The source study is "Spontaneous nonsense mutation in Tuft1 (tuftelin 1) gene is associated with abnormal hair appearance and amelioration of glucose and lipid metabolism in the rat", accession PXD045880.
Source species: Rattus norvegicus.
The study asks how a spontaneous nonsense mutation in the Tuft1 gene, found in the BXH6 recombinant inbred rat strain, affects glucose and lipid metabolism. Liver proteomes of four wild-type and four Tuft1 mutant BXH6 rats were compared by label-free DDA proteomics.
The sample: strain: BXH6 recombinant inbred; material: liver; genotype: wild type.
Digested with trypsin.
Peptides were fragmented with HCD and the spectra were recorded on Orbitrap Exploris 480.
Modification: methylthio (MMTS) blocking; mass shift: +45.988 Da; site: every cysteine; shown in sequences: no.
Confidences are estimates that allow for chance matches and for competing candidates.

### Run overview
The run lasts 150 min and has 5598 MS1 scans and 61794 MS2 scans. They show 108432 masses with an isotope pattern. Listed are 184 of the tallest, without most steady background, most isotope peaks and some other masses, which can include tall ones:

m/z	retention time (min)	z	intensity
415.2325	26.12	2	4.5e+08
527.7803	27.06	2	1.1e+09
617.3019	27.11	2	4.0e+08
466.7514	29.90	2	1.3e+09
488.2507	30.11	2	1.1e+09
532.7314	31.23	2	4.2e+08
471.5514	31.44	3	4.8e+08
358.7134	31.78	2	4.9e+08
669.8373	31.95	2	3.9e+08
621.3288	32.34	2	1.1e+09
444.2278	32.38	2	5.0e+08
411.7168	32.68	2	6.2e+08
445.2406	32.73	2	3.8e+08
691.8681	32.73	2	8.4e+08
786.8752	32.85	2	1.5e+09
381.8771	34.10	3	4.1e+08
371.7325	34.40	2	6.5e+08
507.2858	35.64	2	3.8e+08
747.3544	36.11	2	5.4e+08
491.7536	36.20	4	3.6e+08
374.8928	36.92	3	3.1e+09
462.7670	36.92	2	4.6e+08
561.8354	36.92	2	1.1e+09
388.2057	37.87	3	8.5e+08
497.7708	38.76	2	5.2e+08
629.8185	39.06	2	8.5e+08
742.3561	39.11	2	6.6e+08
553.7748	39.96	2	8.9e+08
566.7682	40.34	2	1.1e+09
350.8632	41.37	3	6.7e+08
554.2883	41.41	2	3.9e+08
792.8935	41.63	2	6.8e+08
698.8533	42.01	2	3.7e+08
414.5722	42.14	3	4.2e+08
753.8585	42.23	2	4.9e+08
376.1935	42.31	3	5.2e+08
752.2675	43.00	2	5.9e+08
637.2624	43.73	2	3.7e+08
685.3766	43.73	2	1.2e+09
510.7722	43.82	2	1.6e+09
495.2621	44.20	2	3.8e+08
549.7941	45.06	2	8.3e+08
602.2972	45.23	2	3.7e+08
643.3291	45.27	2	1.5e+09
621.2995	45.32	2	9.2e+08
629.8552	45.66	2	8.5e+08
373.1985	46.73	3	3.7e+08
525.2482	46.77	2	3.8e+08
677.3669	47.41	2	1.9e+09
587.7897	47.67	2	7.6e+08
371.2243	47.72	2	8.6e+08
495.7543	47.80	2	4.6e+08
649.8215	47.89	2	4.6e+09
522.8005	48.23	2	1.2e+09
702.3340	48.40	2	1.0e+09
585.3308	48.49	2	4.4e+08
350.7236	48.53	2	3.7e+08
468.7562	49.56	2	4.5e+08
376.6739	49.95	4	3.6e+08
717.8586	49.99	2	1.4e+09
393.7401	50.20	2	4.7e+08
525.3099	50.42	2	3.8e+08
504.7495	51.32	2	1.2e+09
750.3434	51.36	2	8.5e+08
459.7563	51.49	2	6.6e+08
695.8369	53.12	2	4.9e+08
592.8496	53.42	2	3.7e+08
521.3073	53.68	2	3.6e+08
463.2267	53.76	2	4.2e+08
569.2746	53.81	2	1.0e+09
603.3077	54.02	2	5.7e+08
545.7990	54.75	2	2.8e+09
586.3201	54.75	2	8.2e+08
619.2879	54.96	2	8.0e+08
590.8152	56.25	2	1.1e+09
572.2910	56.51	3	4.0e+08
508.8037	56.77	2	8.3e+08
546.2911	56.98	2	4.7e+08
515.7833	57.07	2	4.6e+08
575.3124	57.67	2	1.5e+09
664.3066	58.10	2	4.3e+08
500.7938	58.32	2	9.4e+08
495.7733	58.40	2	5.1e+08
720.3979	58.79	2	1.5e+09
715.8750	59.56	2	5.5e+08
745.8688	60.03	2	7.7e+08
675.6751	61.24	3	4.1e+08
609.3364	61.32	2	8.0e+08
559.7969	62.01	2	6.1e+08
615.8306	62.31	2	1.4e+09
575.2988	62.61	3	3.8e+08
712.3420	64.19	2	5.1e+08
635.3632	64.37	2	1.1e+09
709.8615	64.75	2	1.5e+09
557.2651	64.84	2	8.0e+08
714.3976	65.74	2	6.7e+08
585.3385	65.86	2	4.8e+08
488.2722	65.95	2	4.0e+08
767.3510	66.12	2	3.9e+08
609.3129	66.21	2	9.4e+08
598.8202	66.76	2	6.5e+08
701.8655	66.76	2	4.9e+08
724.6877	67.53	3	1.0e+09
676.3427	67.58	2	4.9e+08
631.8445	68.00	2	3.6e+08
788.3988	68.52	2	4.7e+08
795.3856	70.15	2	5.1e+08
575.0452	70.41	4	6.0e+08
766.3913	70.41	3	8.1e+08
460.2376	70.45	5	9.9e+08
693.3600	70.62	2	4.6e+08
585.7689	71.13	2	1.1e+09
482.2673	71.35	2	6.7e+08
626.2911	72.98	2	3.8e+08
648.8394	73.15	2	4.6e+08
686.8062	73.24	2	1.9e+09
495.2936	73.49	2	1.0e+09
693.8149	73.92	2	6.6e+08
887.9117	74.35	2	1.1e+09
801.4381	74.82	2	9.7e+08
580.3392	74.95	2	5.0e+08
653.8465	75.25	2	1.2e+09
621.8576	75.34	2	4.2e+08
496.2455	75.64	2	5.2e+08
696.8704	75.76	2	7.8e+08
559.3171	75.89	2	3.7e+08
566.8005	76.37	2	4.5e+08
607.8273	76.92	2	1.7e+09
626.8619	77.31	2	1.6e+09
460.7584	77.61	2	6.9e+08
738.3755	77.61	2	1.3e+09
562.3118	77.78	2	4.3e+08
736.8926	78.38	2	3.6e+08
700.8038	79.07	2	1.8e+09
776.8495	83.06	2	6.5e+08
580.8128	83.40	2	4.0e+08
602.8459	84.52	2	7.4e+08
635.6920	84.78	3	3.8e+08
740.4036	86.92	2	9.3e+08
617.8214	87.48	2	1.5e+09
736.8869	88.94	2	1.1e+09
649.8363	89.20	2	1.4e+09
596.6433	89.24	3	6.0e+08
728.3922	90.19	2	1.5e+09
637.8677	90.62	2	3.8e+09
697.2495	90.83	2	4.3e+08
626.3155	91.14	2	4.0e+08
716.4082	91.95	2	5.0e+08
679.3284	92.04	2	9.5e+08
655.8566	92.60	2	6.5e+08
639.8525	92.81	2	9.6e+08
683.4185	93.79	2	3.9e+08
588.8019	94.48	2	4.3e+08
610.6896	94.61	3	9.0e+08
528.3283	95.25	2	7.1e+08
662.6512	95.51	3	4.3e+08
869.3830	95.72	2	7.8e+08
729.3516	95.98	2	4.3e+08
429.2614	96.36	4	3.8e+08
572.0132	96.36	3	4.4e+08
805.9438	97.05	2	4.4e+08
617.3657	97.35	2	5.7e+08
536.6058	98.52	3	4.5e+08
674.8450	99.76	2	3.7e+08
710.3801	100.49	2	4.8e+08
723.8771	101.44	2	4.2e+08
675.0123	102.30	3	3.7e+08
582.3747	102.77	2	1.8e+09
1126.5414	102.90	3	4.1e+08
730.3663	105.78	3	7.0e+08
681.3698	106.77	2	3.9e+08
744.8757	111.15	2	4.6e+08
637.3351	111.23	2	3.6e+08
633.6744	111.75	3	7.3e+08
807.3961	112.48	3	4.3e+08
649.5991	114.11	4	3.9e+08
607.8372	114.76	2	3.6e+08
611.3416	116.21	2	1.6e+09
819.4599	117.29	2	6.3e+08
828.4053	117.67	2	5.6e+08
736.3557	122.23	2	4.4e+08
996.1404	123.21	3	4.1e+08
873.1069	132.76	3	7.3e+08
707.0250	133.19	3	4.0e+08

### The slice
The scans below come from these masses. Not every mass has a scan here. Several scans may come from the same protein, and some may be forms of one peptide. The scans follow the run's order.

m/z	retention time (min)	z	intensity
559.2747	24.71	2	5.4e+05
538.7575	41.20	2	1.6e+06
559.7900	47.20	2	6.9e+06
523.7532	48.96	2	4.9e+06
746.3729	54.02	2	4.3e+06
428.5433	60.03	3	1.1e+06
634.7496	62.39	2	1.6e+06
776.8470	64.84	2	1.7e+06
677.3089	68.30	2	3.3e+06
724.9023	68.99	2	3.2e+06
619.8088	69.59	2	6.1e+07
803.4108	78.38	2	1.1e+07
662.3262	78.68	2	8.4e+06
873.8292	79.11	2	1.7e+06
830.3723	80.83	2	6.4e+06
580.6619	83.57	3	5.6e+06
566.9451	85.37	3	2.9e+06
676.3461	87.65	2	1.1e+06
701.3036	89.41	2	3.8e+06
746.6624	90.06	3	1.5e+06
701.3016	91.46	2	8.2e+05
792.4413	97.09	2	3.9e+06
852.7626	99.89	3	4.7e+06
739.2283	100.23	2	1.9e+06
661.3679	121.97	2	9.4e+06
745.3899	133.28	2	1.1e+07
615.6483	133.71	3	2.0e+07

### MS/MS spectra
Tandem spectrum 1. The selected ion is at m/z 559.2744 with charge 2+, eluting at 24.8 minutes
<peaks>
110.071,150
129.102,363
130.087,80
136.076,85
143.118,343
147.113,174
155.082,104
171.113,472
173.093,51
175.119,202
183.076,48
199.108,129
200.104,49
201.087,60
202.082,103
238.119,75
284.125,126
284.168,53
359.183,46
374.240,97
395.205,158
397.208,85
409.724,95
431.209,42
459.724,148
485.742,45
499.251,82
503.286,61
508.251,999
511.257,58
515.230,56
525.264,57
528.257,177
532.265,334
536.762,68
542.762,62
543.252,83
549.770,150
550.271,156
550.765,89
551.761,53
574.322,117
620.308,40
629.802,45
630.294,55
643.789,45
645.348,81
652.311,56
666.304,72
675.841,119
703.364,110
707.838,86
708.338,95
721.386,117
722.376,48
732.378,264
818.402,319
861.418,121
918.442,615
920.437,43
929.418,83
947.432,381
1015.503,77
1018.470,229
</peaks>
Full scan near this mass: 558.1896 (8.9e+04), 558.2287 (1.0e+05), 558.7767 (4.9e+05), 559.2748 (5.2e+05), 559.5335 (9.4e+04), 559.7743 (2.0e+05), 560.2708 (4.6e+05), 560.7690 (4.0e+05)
Matched peaks: [(147.113, "y1"), (374.240, "y4"), (503.286, "y5"), (574.322, "y6"), (703.364, "y7"), (947.432, "y9"), (1018.470, "y10"), (171.113, "b2"), (129.102, "y1-H2O"), (130.087, "y1-NH3"), (929.418, "y9-H2O"), (143.118, "a2"), (550.271, "parent-H2O^2"), (550.765, "parent-NH3^2")]
What it could be:
1. VAEDEAEAGVK: 99%
Protein: Amino acid transporter heavy chain SLC3A2 (Slc3a2, Q794F9)

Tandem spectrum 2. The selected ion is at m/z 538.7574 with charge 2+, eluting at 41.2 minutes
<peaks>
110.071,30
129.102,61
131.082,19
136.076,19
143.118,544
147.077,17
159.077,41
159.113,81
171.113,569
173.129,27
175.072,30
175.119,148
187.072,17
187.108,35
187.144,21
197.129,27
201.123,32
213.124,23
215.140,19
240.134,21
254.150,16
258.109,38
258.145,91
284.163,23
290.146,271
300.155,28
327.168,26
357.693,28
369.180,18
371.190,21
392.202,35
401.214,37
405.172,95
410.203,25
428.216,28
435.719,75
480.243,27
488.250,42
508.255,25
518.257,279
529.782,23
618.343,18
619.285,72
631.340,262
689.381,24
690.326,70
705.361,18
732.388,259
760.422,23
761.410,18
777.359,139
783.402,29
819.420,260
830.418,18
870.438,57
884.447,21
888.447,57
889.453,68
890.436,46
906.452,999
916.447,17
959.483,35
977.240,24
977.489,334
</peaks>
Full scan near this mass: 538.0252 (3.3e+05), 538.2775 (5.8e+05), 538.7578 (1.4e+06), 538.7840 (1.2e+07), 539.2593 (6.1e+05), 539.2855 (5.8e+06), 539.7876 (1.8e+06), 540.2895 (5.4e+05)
Matched peaks: [(175.119, "y1"), (401.214, "y3"), (488.250, "y4"), (619.285, "y5"), (690.326, "y6"), (777.359, "y7"), (890.436, "y8"), (187.072, "b2"), (300.155, "b3"), (369.180, "b4-H2O"), (159.077, "a2")]
What it could be:
1. ADLSAMSPER: 90%
Protein: Serpin family B member 9 (Serpinb9, A0A8I6A0T8)

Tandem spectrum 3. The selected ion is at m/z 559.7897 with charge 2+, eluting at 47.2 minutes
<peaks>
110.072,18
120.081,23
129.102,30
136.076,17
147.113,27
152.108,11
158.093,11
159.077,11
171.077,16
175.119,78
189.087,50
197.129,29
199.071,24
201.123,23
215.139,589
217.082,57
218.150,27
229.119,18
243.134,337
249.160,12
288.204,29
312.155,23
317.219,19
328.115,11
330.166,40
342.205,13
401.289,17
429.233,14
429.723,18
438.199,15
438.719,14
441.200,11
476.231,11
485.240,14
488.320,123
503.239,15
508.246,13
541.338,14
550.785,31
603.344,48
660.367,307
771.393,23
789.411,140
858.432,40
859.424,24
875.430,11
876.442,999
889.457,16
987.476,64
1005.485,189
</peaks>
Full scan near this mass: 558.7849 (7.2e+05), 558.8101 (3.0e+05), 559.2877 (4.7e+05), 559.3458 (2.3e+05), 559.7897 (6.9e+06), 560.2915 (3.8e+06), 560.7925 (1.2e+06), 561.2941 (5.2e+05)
Matched peaks: [(175.119, "y1"), (288.204, "y2"), (401.289, "y3"), (488.320, "y4"), (603.344, "y5"), (660.367, "y6"), (789.411, "y7"), (876.442, "y8"), (1005.485, "y9"), (243.134, "b2"), (330.166, "b3"), (158.093, "y1-NH3"), (771.393, "y7-H2O"), (858.432, "y8-H2O"), (429.723, "y8-H2O^2"), (987.476, "y9-H2O"), (312.155, "b3-H2O"), (441.200, "b4-H2O"), (215.139, "a2"), (550.785, "parent-H2O^2"), (189.087, "ES-CO internal"), (199.071, "ES-H2O internal"), (201.123, "SL internal"), (217.082, "ES internal"), (429.233, "DSLL internal")]
What it could be:
1. LESEGDSLLR: 99%
Protein: Protein transport protein Sec31A (Sec31a, Q9Z2Q1)

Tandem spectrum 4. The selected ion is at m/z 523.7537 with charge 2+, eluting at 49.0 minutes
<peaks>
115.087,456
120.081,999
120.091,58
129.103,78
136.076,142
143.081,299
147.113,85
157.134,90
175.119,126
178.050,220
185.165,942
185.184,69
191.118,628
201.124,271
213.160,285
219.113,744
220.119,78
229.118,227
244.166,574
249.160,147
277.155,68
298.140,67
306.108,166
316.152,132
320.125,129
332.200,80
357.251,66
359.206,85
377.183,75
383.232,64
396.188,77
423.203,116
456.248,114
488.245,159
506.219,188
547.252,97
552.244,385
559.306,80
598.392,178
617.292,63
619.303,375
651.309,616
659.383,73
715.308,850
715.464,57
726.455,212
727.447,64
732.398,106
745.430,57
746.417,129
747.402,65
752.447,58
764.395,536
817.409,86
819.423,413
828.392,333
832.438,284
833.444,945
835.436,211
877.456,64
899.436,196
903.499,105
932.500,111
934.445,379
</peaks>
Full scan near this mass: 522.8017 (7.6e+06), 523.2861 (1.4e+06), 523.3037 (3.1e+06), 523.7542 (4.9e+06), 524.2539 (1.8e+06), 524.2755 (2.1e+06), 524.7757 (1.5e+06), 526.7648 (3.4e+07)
Matched peaks: [(175.119, "y1"), (423.203, "y3"), (552.244, "y4"), (715.308, "y5"), (828.392, "y6"), (899.436, "y7"), (219.113, "b2"), (332.200, "b3"), (359.206, "y3-CH4SO"), (488.245, "y4-CH4SO"), (651.309, "y5-CH4SO"), (764.395, "y6-CH4SO"), (835.436, "y7-CH4SO"), (191.118, "a2"), (120.081, "imm F"), (136.076, "imm Y")]
What it could be:
1. FAIYETM[Oxidation]R: 99%
Protein: Mitochondrial dicarboxylate carrier (Slc25a10, O89035)
Apparently also in the isolation window: IDSLLESDR (2+, m/z 524.27): b2 229.118, b3 316.152, y4 506.219, y5 619.303, y7 819.423, y8 934.445

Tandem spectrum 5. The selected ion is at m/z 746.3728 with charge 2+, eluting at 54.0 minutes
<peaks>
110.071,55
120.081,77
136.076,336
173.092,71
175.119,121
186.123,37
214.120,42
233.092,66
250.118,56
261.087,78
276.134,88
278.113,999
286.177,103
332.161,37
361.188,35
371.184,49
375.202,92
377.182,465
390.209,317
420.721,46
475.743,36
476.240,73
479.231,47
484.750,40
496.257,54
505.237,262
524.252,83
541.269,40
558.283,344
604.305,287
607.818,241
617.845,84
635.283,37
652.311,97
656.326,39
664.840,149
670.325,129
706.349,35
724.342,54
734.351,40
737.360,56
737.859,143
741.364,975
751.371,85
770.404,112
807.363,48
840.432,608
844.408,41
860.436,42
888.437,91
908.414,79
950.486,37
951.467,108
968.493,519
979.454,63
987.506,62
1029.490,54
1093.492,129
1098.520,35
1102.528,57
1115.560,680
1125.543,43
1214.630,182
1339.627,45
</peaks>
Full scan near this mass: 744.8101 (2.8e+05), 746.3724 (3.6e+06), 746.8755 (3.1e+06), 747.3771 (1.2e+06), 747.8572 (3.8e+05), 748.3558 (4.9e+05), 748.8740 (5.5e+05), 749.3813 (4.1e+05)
Matched peaks: [(175.119, "y1"), (390.209, "y3"), (505.237, "y4"), (604.305, "y5"), (741.364, "y6"), (371.184, "y6^2"), (840.432, "y7"), (420.721, "y7^2"), (968.493, "y8"), (484.750, "y8^2"), (1115.560, "y9"), (558.283, "y9^2"), (1214.630, "y10"), (607.818, "y10^2"), (664.840, "y11^2"), (278.113, "b2"), (377.182, "b3"), (524.252, "b4"), (652.311, "b5"), (751.371, "b6"), (888.437, "b7"), (987.506, "b8"), (1102.528, "b9"), (724.342, "y6-NH3"), (950.486, "y8-H2O"), (951.467, "y8-NH3"), (475.743, "y8-H2O^2"), (476.240, "y8-NH3^2"), (656.326, "y11-NH3^2"), (261.087, "b2-NH3"), (635.283, "b5-NH3"), (734.351, "b6-NH3"), (250.118, "a2"), (496.257, "a4"), (860.436, "a7"), (737.360, "parent-H2O^2"), (737.859, "parent-NH3^2"), (186.123, "NV-CO internal"), (214.120, "NV internal"), (276.134, "FQ internal"), (361.188, "NVF internal"), (375.202, "VFQ internal"), (110.071, "imm H"), (120.081, "imm F"), (136.076, "imm Y")]
What it could be:
1. YNVFQVHVDSQR: 99%
Protein: SEC24 homolog D, COPII coat complex component (ENSRNOG00000070921, A0A8I6AII2)

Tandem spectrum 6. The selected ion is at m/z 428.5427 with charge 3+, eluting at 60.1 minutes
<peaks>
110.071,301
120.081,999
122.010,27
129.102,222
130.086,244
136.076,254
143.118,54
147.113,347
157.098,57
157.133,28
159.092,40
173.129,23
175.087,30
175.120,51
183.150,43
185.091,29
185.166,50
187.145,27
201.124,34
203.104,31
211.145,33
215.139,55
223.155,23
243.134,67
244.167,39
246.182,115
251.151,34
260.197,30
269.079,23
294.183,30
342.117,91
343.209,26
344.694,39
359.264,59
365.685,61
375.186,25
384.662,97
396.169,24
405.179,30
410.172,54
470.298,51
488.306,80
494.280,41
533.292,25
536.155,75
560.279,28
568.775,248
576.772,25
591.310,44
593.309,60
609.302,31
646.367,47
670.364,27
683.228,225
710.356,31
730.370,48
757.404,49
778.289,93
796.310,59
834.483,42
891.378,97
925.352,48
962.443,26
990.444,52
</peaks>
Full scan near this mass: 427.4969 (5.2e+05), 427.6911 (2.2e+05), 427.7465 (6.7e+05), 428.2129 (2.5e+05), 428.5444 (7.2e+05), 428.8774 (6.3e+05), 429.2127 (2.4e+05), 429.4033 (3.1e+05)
Matched peaks: [(147.113, "y1"), (246.182, "y2"), (359.264, "y3"), (488.306, "y4"), (494.280, "y8^2"), (568.775, "y9^2"), (683.228, "b5"), (342.117, "b5^2"), (796.310, "b6"), (925.352, "b7"), (129.102, "y1-H2O"), (130.086, "y1-NH3"), (470.298, "y4-H2O"), (269.079, "a2"), (215.139, "IE-CO internal"), (243.134, "IE internal"), (536.155, "CRDD internal"), (120.081, "imm F")]
What it could be:
1. FCRDDIELVK: 99%
Protein: Integrin beta-3 (Itgb3, Q8R2H2)

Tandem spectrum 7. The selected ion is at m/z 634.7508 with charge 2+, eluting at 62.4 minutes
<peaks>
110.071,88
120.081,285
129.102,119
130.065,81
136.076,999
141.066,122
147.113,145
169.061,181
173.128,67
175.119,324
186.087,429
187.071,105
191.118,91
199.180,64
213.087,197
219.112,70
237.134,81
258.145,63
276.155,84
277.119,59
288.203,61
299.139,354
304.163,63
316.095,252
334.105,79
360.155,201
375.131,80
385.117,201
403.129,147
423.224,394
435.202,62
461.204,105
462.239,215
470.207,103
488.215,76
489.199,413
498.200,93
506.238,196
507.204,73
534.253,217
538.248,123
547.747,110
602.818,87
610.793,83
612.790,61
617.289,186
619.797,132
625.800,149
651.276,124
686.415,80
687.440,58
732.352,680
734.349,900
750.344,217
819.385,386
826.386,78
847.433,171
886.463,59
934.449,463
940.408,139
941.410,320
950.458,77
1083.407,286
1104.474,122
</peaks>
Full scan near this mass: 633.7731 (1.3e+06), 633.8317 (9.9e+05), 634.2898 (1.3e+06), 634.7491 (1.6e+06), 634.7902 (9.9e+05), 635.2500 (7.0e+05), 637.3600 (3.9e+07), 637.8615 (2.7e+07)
Matched peaks: [(175.119, "y1"), (288.203, "y2"), (534.253, "y4"), (732.352, "y6"), (819.385, "y7"), (1083.407, "y9"), (186.087, "b2"), (617.289, "y5-H2O"), (169.061, "b2-NH3")]
What it could be:
1. ANCDSPTPCLR: 99%
Protein: Complement C8 alpha chain (C8a, D3ZWD6)

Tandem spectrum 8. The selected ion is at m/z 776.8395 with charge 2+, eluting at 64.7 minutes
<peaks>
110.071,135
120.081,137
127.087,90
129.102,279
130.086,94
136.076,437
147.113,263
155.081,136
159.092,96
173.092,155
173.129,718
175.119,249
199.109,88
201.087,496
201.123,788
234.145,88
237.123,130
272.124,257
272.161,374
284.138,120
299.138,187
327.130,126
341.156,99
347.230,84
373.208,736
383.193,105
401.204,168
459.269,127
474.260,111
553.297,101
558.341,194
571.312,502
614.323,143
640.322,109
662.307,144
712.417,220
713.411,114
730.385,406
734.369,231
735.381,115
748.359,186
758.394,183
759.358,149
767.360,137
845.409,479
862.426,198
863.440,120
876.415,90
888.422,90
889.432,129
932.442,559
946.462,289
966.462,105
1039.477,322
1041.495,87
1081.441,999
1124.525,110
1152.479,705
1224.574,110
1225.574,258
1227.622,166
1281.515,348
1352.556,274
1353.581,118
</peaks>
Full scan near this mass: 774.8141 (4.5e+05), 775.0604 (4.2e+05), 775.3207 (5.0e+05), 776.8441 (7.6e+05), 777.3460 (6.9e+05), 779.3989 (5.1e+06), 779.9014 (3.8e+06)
Matched peaks: [(175.119, "y1"), (459.269, "y4"), (558.341, "y5"), (730.385, "y7"), (845.409, "y8"), (932.442, "y9"), (1081.441, "y10"), (1152.479, "y11"), (1281.515, "y12"), (1352.556, "y13"), (201.123, "b2"), (272.161, "b3"), (401.204, "b4"), (383.193, "b4-H2O"), (173.129, "a2"), (373.208, "a4"), (173.092, "AE-CO internal"), (201.087, "AE internal"), (272.124, "AEA internal")]
What it could be:
1. SLAEACSDGDVNAVR: 99%
Protein: K Homology domain-containing protein (Ankhd1, A0ABK0LAD1)

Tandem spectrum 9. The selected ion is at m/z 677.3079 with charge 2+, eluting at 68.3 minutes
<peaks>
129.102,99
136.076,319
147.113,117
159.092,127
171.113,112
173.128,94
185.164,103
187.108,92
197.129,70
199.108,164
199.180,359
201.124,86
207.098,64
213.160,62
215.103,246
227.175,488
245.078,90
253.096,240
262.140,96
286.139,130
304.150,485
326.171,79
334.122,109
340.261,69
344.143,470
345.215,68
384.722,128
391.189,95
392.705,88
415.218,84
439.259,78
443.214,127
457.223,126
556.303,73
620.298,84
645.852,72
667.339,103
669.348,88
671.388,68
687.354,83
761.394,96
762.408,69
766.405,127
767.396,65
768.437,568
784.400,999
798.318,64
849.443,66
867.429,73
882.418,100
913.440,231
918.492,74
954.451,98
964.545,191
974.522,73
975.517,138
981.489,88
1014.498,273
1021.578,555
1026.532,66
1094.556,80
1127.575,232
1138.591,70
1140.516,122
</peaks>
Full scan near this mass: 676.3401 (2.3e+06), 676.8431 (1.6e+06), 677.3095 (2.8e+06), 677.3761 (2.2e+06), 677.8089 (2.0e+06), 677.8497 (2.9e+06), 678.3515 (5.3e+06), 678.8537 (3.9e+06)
Matched peaks: [(207.098, "y2"), (304.150, "y3"), (391.189, "y4"), (798.318, "y7"), (215.103, "b2"), (344.143, "b3"), (443.214, "b4"), (556.303, "b5"), (286.139, "y3-H2O"), (187.108, "a2"), (415.218, "a4"), (136.076, "imm Y")]
What it could be:
1. VDEVLYEDSPTS: 99%
Protein: 5-formyltetrahydrofolate cyclo-ligase (Mthfs, A6I201)

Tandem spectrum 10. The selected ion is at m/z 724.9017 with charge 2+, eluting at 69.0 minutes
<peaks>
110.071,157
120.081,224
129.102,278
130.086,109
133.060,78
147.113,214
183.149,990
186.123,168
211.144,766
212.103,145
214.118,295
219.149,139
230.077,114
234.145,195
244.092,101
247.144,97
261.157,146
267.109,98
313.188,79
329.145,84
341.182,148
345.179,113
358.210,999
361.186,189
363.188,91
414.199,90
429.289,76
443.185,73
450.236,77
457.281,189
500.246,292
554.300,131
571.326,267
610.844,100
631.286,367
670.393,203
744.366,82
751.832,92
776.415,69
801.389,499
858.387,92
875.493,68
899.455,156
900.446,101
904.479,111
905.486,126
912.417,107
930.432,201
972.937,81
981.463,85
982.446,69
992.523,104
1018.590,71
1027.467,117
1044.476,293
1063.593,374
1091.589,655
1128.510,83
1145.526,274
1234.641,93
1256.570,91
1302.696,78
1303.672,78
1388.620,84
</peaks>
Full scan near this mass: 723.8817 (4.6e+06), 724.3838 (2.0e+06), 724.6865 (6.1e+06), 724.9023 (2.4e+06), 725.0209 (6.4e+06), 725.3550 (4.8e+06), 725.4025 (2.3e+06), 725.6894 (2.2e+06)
Matched peaks: [(147.113, "y1"), (261.157, "y2"), (358.210, "y3"), (457.281, "y4"), (610.844, "y10^2"), (905.486, "b7"), (992.523, "b8"), (1091.589, "b9"), (1302.696, "b11"), (129.102, "y1-H2O"), (130.086, "y1-NH3"), (341.182, "y3-NH3"), (345.179, "y6-H2O^2"), (1063.593, "a9"), (120.081, "imm F")]
What it could be:
1. LDFLRPYSVPNK: 99%
Protein: Proteasome subunit beta type-7 (Psmb7, Q9JHW0)

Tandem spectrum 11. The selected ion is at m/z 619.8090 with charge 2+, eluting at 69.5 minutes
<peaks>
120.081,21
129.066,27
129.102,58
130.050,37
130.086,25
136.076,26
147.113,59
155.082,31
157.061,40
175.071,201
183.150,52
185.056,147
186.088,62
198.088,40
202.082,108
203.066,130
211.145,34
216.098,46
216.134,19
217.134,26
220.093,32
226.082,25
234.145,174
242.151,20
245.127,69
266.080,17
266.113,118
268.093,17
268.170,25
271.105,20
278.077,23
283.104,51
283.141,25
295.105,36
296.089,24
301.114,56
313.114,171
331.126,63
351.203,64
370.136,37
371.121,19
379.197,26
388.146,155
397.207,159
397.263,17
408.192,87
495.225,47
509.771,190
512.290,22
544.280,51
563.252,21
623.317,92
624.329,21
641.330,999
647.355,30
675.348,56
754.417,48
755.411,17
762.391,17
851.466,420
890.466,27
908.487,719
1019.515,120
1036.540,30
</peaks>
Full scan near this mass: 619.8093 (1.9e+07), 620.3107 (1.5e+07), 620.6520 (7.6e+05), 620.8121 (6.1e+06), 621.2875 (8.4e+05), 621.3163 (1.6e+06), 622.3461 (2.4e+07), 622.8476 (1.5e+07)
Matched peaks: [(147.113, "y1"), (234.145, "y2"), (397.207, "y3"), (544.280, "y4"), (641.330, "y5"), (754.417, "y6"), (851.466, "y7"), (908.487, "y8"), (1036.540, "y9"), (203.066, "b2"), (331.126, "b3"), (388.146, "b4"), (129.102, "y1-H2O"), (130.086, "y1-NH3"), (216.134, "y2-H2O"), (379.197, "y3-H2O"), (623.317, "y5-H2O"), (890.466, "y8-H2O"), (1019.515, "y9-NH3"), (509.771, "y9-H2O^2"), (185.056, "b2-H2O"), (313.114, "b3-H2O"), (370.136, "b4-H2O"), (371.121, "b4-NH3"), (175.071, "a2"), (155.082, "GP internal"), (183.150, "PL-CO internal"), (186.088, "QG internal"), (198.088, "SQ-H2O internal"), (211.145, "PL internal"), (216.098, "SQ internal"), (217.134, "PF-CO internal"), (245.127, "PF internal"), (283.141, "QGP internal"), (408.192, "PFY internal"), (495.225, "PFYS internal"), (120.081, "imm F"), (136.076, "imm Y")]
What it could be:
1. DSQGPLPFYSK: 99%
Protein: Mitochondrial dicarboxylate carrier (Slc25a10, O89035)

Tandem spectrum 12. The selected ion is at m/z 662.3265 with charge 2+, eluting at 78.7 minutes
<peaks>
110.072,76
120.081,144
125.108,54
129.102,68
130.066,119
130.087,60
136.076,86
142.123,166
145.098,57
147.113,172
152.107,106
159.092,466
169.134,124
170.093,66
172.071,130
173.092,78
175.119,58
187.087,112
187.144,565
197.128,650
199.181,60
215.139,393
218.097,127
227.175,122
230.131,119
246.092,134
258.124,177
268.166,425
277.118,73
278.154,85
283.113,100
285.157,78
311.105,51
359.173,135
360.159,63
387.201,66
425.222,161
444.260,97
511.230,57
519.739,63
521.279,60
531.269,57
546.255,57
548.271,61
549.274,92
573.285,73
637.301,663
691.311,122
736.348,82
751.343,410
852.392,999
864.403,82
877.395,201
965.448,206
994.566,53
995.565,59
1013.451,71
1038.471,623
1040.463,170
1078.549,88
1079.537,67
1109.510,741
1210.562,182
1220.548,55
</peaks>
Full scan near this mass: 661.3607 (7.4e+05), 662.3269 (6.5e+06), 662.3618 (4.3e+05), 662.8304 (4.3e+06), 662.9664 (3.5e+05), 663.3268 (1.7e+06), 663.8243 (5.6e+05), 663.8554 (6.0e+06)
Matched peaks: [(147.113, "y1"), (278.154, "y2"), (425.222, "y3"), (637.301, "y5"), (751.343, "y6"), (852.392, "y7"), (1038.471, "y8"), (519.739, "y8^2"), (1109.510, "y9"), (1210.562, "y10"), (215.139, "b2"), (129.102, "y1-H2O"), (130.087, "y1-NH3"), (511.230, "y8-NH3^2"), (546.255, "y9-H2O^2"), (197.128, "b2-H2O"), (268.166, "b3-H2O"), (187.144, "a2"), (145.098, "TA-CO internal"), (173.092, "TA internal"), (230.131, "AW-CO internal"), (258.124, "AW internal"), (359.173, "TAW internal"), (120.081, "imm F"), (159.092, "imm W")]
What it could be:
1. LTAWTNPDFMK: 99%
Protein: Serpin family B member 9 (Serpinb9, A0A8I6A0T8)

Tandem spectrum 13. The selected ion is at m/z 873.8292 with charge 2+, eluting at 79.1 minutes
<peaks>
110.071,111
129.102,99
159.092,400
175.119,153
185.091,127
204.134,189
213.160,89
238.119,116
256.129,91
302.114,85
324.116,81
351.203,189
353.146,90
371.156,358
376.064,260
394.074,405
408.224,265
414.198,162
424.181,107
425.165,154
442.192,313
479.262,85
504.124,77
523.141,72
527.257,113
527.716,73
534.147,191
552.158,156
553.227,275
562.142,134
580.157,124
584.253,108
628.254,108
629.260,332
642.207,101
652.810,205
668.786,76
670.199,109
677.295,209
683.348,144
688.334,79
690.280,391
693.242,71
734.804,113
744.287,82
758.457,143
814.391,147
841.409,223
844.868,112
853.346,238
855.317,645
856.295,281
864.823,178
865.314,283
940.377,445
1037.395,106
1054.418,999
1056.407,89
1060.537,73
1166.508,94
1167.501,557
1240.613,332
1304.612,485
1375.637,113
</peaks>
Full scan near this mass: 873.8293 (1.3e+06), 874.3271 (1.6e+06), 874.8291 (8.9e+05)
Matched peaks: [(175.119, "y1"), (324.116, "y2"), (425.165, "y3"), (553.227, "y4"), (690.280, "y5"), (853.346, "y6"), (940.377, "y7"), (1054.418, "y8"), (527.716, "y8^2"), (1167.501, "y9"), (584.253, "y9^2"), (677.295, "y10^2"), (734.804, "y11^2"), (394.074, "b3"), (580.157, "b4"), (693.242, "b5"), (1037.395, "y8-NH3"), (668.786, "y10-NH3^2"), (376.064, "b3-H2O"), (562.142, "b4-H2O"), (552.158, "a4"), (864.823, "parent-H2O^2"), (865.314, "parent-NH3^2"), (302.114, "DW internal"), (110.071, "imm H"), (159.092, "imm W")]
What it could be:
1. ECDWLNSYHQTCR: 99%
Protein: Xaa-Pro aminopeptidase 1 (Xpnpep1, O54975)

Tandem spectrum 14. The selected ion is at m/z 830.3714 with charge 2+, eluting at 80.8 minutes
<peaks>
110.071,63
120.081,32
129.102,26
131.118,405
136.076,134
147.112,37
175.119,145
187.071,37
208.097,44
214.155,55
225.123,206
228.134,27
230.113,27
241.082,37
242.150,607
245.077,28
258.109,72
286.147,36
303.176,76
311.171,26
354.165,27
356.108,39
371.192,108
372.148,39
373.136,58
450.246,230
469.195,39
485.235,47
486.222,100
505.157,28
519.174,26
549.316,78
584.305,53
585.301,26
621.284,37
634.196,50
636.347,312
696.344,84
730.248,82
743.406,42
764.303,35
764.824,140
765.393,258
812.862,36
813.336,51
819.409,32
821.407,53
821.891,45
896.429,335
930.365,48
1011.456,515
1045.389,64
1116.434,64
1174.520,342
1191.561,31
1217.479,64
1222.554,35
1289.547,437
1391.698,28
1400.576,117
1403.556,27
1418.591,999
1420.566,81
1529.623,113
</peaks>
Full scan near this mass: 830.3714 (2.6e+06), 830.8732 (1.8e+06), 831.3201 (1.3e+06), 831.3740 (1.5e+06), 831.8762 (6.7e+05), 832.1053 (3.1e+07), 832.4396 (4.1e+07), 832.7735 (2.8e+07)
Matched peaks: [(175.119, "y1"), (303.176, "y2"), (450.246, "y3"), (549.316, "y4"), (636.347, "y5"), (765.393, "y6"), (896.429, "y7"), (1011.456, "y8"), (1174.520, "y9"), (1289.547, "y10"), (1418.591, "y11"), (242.150, "b2"), (371.192, "b3"), (486.222, "b4"), (764.303, "b6"), (1400.576, "y11-H2O"), (1529.623, "y12-NH3"), (764.824, "y12-H2O^2"), (225.123, "b2-NH3"), (354.165, "b3-NH3"), (469.195, "b4-NH3"), (214.155, "a2"), (230.113, "QE-CO internal"), (245.077, "ED internal"), (258.109, "QE internal"), (373.136, "QED internal"), (120.081, "imm F"), (136.076, "imm Y")]
What it could be:
1. LQEDYDMESVFQR: 99%
Protein: Serpin family B member 9 (Serpinb9, A0A8I6A0T8)
Apparently also in the isolation window: EEGETADTVGCCSLR (2+, m/z 831.32): y6 730.248, y8 930.365, y9 1045.389, y10 1116.434, y11 1217.479

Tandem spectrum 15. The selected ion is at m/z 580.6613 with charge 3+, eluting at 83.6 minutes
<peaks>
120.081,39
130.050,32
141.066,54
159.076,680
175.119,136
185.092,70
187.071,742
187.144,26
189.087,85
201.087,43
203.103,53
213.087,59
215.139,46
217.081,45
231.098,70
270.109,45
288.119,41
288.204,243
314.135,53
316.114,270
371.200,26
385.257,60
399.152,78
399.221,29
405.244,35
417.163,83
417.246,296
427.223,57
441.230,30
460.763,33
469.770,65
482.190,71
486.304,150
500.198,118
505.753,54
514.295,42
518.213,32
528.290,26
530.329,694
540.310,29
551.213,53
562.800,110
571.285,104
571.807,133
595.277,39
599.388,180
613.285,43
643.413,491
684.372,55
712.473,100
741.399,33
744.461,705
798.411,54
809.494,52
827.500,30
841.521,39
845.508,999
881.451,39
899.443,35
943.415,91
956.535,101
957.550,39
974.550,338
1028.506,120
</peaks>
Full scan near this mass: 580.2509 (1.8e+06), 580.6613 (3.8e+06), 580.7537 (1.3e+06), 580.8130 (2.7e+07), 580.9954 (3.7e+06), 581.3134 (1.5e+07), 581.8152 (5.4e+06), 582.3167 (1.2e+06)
Matched peaks: [(175.119, "y1"), (288.204, "y2"), (385.257, "y3"), (486.304, "y4"), (599.388, "y5"), (712.473, "y6"), (841.521, "y7"), (571.285, "b5"), (684.372, "b6"), (371.200, "b7^2"), (798.411, "b8"), (1028.506, "b10"), (881.451, "b9-H2O"), (441.230, "b9-H2O^2"), (505.753, "b10-H2O^2")]
What it could be:
1. RLDADLGGTEILTPLR: 99%
Protein: von Willebrand factor A domain-containing protein 5A (Vwa5a, Q75WE7)
Apparently also in the isolation window: DAETTLLELR (2+, m/z 580.82): b2 187.071, b3 316.114, b4 417.163, y3 417.246, b5 518.213, y4 530.329, y5 643.413, y6 744.461, y7 845.508, y8 974.550

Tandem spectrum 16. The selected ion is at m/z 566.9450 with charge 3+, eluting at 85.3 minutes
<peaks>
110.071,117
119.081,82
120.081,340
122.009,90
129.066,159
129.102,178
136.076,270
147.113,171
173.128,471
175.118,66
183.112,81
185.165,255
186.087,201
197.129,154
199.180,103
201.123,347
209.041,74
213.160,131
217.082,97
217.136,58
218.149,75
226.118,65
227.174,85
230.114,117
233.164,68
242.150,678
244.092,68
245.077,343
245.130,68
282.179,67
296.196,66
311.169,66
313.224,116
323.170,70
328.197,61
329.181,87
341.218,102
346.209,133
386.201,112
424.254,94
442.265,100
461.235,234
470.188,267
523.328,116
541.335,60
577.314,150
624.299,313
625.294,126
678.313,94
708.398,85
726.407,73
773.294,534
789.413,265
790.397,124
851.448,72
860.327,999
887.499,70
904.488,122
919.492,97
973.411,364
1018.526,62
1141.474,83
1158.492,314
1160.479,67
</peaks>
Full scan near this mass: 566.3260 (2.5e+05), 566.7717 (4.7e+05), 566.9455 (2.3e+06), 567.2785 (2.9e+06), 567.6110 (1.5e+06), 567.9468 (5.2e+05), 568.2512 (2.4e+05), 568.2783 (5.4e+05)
Matched peaks: [(147.113, "y1"), (218.149, "y2"), (346.209, "y3"), (461.235, "y4"), (624.299, "y5"), (773.294, "y6"), (860.327, "y7"), (973.411, "y8"), (1158.492, "y10"), (129.066, "b2"), (242.150, "b3"), (341.218, "b4"), (442.265, "b5"), (541.335, "b6"), (726.407, "b8"), (129.102, "y1-H2O"), (201.123, "y2-NH3"), (328.197, "y3-H2O"), (329.181, "y3-NH3"), (1141.474, "y10-NH3"), (424.254, "b5-H2O"), (523.328, "b6-H2O"), (708.398, "b8-H2O"), (313.224, "a4"), (185.165, "LV-CO internal"), (186.087, "GQ internal"), (213.160, "LV internal"), (244.092, "DQ internal"), (386.201, "TVGQ internal"), (136.076, "imm Y")]
What it could be:
1. GALVTVGQLSCYDQAK: 99%
Protein: Mitochondrial dicarboxylate carrier (Slc25a10, O89035)

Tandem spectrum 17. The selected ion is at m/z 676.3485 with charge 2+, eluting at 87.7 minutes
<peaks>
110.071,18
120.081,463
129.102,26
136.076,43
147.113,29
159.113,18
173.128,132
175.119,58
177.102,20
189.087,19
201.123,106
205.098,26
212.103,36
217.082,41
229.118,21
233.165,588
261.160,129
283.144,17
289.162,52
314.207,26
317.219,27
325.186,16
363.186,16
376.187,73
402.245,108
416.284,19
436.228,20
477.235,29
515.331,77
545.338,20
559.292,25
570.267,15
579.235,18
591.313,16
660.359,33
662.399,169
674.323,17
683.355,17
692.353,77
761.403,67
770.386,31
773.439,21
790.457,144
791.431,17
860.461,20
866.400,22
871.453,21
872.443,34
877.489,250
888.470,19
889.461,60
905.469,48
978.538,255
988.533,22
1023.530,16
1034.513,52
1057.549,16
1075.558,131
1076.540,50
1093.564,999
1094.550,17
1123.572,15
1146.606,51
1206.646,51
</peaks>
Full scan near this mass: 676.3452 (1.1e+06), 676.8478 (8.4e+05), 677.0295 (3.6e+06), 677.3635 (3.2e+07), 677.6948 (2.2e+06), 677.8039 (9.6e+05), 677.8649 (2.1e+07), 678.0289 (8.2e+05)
Matched peaks: [(175.119, "y1"), (591.313, "y5"), (692.353, "y6"), (791.431, "y7"), (905.469, "y8"), (1034.513, "y9"), (205.098, "b2"), (177.102, "a2"), (120.081, "imm F")]
What it could be:
1. GFIENVTSELSR: 85%
2. VTGFSPRGGGFGGR: 5%
The fragments do not clearly separate these candidates.
Protein: Phosphatidylinositol 3-kinase C2 domain-containing subunit gamma (Pik3c2g, O70173)

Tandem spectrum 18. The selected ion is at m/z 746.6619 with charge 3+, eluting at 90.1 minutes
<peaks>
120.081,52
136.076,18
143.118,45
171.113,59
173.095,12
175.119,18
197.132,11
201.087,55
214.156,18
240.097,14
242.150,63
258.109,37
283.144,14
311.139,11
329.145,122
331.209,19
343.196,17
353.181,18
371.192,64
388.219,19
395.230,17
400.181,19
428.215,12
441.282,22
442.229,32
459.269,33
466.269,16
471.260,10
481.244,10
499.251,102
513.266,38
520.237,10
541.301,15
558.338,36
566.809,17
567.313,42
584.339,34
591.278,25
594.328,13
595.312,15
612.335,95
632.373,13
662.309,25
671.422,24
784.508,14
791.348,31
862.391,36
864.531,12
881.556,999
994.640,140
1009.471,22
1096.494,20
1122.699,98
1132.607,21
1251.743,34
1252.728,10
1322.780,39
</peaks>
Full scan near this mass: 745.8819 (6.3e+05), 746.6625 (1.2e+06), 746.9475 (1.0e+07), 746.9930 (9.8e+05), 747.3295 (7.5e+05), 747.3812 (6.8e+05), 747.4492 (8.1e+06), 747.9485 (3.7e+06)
Matched peaks: [(175.119, "y1"), (520.237, "y4"), (591.278, "y5"), (662.309, "y6"), (791.348, "y7"), (862.391, "y8"), (1096.494, "y10"), (311.139, "b2"), (283.144, "a2"), (120.081, "imm F"), (136.076, "imm Y")]
What it could be:
1. FYNSEMEQLSFAEAAEESR: 90%
Protein: Serpin family B member 9 (Serpinb9, A0A8I6A0T8)
Apparently also in the isolation window: AVAEQIPLLVQGVR (2+, m/z 746.95): b2 171.113, b3 242.150, y3 331.209, b4 371.192, y4 459.269, b5 499.251, y5 558.338, b6 612.335, y6 671.422, y7 784.508, y8 881.556, y9 994.640, y10 1122.699, y11 1251.743, y12 1322.780

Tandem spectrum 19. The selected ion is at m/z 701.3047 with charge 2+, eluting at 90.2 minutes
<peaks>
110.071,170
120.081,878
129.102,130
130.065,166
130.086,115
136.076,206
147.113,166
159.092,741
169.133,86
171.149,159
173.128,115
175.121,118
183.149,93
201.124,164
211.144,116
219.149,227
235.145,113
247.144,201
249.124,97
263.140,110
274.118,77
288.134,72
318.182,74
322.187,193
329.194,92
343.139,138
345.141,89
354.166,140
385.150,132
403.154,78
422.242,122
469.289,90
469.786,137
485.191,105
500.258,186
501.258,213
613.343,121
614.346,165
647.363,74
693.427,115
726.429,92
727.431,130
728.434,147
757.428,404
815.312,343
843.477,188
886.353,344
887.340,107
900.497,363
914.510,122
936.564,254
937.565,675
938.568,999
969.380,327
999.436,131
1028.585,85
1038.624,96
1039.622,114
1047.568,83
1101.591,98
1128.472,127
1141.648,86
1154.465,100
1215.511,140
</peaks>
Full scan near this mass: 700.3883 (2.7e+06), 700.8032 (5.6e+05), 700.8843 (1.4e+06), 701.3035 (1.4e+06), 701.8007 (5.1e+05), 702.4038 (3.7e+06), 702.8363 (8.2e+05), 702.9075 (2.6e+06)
Matched peaks: [(175.121, "y1"), (322.187, "y2"), (815.312, "y7"), (886.353, "y8"), (999.436, "y9"), (1128.472, "y10"), (1215.511, "y11"), (274.118, "b2"), (385.150, "b3-H2O"), (120.081, "imm F"), (159.092, "imm W")]
What it could be:
1. WSELAGCTADFR: 99%
Protein: Lman2 protein (Lman2, B0BNG3)

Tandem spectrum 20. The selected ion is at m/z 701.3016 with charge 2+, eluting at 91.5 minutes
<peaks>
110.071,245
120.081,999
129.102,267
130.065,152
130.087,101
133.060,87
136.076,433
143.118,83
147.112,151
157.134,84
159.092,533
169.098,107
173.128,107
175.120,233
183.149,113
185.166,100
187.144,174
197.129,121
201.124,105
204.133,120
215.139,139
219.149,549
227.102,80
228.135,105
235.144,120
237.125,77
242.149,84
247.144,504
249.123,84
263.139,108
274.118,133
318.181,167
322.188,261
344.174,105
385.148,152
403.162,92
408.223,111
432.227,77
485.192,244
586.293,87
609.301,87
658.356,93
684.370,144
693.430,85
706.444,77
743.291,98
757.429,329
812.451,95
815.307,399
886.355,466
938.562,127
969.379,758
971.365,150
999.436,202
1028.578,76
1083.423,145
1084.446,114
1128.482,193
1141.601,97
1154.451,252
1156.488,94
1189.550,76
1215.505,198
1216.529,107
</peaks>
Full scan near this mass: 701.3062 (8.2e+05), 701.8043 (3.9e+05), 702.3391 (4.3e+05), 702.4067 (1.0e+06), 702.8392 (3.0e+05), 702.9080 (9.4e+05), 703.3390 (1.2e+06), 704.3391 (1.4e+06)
Same precursor as scan 19. Recurring here: scan 19's b2, y1, y2, y8, y9, y10 and y11.
Matched peaks: [(175.120, "y1"), (322.188, "y2"), (609.301, "y5"), (886.355, "y8"), (999.436, "y9"), (1128.482, "y10"), (1215.505, "y11"), (274.118, "b2"), (403.162, "b3"), (385.148, "b3-H2O"), (242.149, "LAG internal"), (120.081, "imm F"), (159.092, "imm W")]
What it could be:
1. WSELAGCTADFR: 99%
Protein: Lman2 protein (Lman2, B0BNG3)

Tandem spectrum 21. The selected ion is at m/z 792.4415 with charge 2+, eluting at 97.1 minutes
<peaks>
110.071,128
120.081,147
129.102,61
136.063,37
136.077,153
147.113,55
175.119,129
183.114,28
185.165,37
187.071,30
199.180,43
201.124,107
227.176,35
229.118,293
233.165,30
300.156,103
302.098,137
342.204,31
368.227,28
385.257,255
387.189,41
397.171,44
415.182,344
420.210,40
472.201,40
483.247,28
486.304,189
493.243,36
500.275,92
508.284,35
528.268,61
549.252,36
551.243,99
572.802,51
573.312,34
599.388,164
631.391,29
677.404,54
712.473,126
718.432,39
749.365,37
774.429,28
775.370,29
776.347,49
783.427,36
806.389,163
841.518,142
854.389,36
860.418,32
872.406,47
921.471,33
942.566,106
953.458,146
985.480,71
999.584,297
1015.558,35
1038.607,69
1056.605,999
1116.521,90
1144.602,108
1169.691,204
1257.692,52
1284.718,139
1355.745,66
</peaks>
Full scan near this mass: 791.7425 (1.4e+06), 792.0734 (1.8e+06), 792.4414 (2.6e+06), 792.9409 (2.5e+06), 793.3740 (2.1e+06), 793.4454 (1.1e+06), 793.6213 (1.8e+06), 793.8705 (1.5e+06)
Against scan 15, the neutral mass is about 156.09 Da lighter. The peaks in common include that scan's y1, y3, y4, y5, y6 and y7. Shifted by that mass: that scan's b5 to 415.182 (b4 here), b6 to 528.268 (b5 here), b10 to 872.406 (b9 here).
Matched peaks: [(175.119, "y1"), (385.257, "y3"), (486.304, "y4"), (599.388, "y5"), (712.473, "y6"), (841.518, "y7"), (942.566, "y8"), (999.584, "y9"), (1056.605, "y10"), (1169.691, "y11"), (1284.718, "y12"), (1355.745, "y13"), (229.118, "b2"), (300.156, "b3"), (415.182, "b4"), (528.268, "b5"), (872.406, "b9"), (985.480, "b10"), (368.227, "y3-NH3"), (397.171, "b4-H2O"), (854.389, "b9-H2O"), (201.124, "a2"), (387.189, "a4"), (500.275, "a5"), (783.427, "parent-H2O^2"), (187.071, "DA internal"), (199.180, "IL-CO internal"), (227.176, "IL internal"), (302.098, "DAD internal")]
What it could be:
1. LDADLGGTEILTPLR: 99%
Protein: von Willebrand factor A domain-containing protein 5A (Vwa5a, Q75WE7)

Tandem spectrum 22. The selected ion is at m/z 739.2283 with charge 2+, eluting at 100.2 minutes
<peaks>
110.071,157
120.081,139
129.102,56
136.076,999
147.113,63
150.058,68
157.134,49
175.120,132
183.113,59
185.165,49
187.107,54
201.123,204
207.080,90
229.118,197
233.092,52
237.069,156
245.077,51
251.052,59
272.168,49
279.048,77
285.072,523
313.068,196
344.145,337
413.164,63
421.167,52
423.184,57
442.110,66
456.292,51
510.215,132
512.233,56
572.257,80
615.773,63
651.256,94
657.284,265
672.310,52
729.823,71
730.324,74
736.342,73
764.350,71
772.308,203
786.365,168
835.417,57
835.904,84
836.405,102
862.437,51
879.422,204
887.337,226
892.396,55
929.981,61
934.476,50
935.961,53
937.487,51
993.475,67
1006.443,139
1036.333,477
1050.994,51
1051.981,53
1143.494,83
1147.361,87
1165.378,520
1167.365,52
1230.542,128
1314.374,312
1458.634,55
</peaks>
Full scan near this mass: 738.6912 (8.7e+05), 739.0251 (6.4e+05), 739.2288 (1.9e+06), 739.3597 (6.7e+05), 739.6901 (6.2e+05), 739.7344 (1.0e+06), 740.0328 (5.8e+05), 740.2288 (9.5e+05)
Matched peaks: [(175.120, "y1"), (423.184, "y3"), (510.215, "y4"), (657.284, "y5"), (772.308, "y6"), (887.337, "y7"), (1036.333, "y8"), (1165.378, "y9"), (1314.374, "y10"), (313.068, "b2"), (442.110, "b3"), (1147.361, "y9-H2O"), (285.072, "a2"), (251.052, "CE-CO internal"), (279.048, "CE internal"), (120.081, "imm F"), (136.076, "imm Y")]
What it could be:
1. YCECDDFSCVR: 99%
Protein: Integrin beta-3 (Itgb3, Q8R2H2)

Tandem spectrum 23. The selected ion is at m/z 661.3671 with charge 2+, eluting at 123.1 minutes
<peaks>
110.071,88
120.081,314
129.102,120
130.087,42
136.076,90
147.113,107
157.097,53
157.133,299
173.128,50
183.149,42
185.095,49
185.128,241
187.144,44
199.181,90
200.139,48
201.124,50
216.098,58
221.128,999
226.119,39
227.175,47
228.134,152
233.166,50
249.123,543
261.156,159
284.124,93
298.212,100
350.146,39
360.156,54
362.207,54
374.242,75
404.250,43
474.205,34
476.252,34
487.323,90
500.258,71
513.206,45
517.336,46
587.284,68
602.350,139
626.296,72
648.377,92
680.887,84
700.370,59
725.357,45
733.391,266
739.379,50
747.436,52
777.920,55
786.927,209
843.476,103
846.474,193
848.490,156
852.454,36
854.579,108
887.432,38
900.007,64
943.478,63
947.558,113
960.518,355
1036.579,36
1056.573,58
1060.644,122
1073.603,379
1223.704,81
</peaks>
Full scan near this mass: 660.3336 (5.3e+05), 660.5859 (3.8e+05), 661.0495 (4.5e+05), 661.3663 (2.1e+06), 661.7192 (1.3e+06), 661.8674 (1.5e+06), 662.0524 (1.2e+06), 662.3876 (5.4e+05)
Matched peaks: [(147.113, "y1"), (261.156, "y2"), (374.242, "y3"), (487.323, "y4"), (602.350, "y5"), (733.391, "y6"), (846.474, "y7"), (960.518, "y8"), (1073.603, "y9"), (249.123, "b2"), (362.207, "b3"), (476.252, "b4"), (129.102, "y1-H2O"), (130.087, "y1-NH3"), (1056.573, "y9-NH3"), (221.128, "a2"), (199.181, "LL-CO internal"), (200.139, "LN-CO internal"), (227.175, "LL internal"), (228.134, "LN internal"), (360.156, "LMD internal"), (474.205, "NLMD internal"), (120.081, "imm F")]
What it could be:
1. TFLNLMDLLNK: 99%
Protein: Cytochrome P450 2C23 (Cyp2c23, P24470)

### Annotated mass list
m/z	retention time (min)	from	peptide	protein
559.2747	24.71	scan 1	VAEDEAEAGVK	Slc3a2
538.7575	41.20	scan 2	ADLSAMSPER	Serpinb9
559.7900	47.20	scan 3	LESEGDSLLR	Sec31a
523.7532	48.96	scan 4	FAIYETM[Oxidation]R	Slc25a10
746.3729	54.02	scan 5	YNVFQVHVDSQR	SEC24 homolog D, COPII coat complex component (A0A8I6AII2)
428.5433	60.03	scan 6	FCRDDIELVK	Itgb3
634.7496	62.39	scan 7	ANCDSPTPCLR	C8a
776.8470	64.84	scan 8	SLAEACSDGDVNAVR	Ankhd1
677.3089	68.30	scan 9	VDEVLYEDSPTS	Mthfs
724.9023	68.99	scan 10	LDFLRPYSVPNK	Psmb7
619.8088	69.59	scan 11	DSQGPLPFYSK	Slc25a10
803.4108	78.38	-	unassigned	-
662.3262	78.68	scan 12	LTAWTNPDFMK	Serpinb9
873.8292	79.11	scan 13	ECDWLNSYHQTCR	Xpnpep1
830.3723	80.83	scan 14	LQEDYDMESVFQR	Serpinb9
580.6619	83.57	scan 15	RLDADLGGTEILTPLR	Vwa5a
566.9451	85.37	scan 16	GALVTVGQLSCYDQAK	Slc25a10
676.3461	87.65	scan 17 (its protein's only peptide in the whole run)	GFIENVTSELSR	Pik3c2g (rests on one peptide)
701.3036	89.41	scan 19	WSELAGCTADFR	Lman2
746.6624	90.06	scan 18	FYNSEMEQLSFAEAAEESR	Serpinb9
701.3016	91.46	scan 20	WSELAGCTADFR	Lman2
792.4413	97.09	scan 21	LDADLGGTEILTPLR	Vwa5a
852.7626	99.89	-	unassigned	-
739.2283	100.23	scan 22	YCECDDFSCVR	Itgb3
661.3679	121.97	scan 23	TFLNLMDLLNK	Cyp2c23
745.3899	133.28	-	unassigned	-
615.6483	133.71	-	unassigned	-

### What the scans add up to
- Scans 2, 12, 14 and 18: 4 peptides of Serpin family B member 9 (Serpinb9, A0A8I6A0T8). These scans cover residues 133-151, 273-283, 296-308 and 320-329 of its 396 residues.
- Scans 4, 11 and 16: 3 peptides of Mitochondrial dicarboxylate carrier (Slc25a10, O89035). These scans cover residues 78-85, 91-101 and 170-185 of its 286 residues.
- Scans 6 and 22: 2 peptides of Integrin beta-3 (Itgb3, Q8R2H2). These scans cover residues 545-555 and 659-668 of its 787 residues.
- Scans 15 and 21: 2 peptides of von Willebrand factor A domain-containing protein 5A (Vwa5a, Q75WE7). These scans cover residues 359-374 of its 822 residues.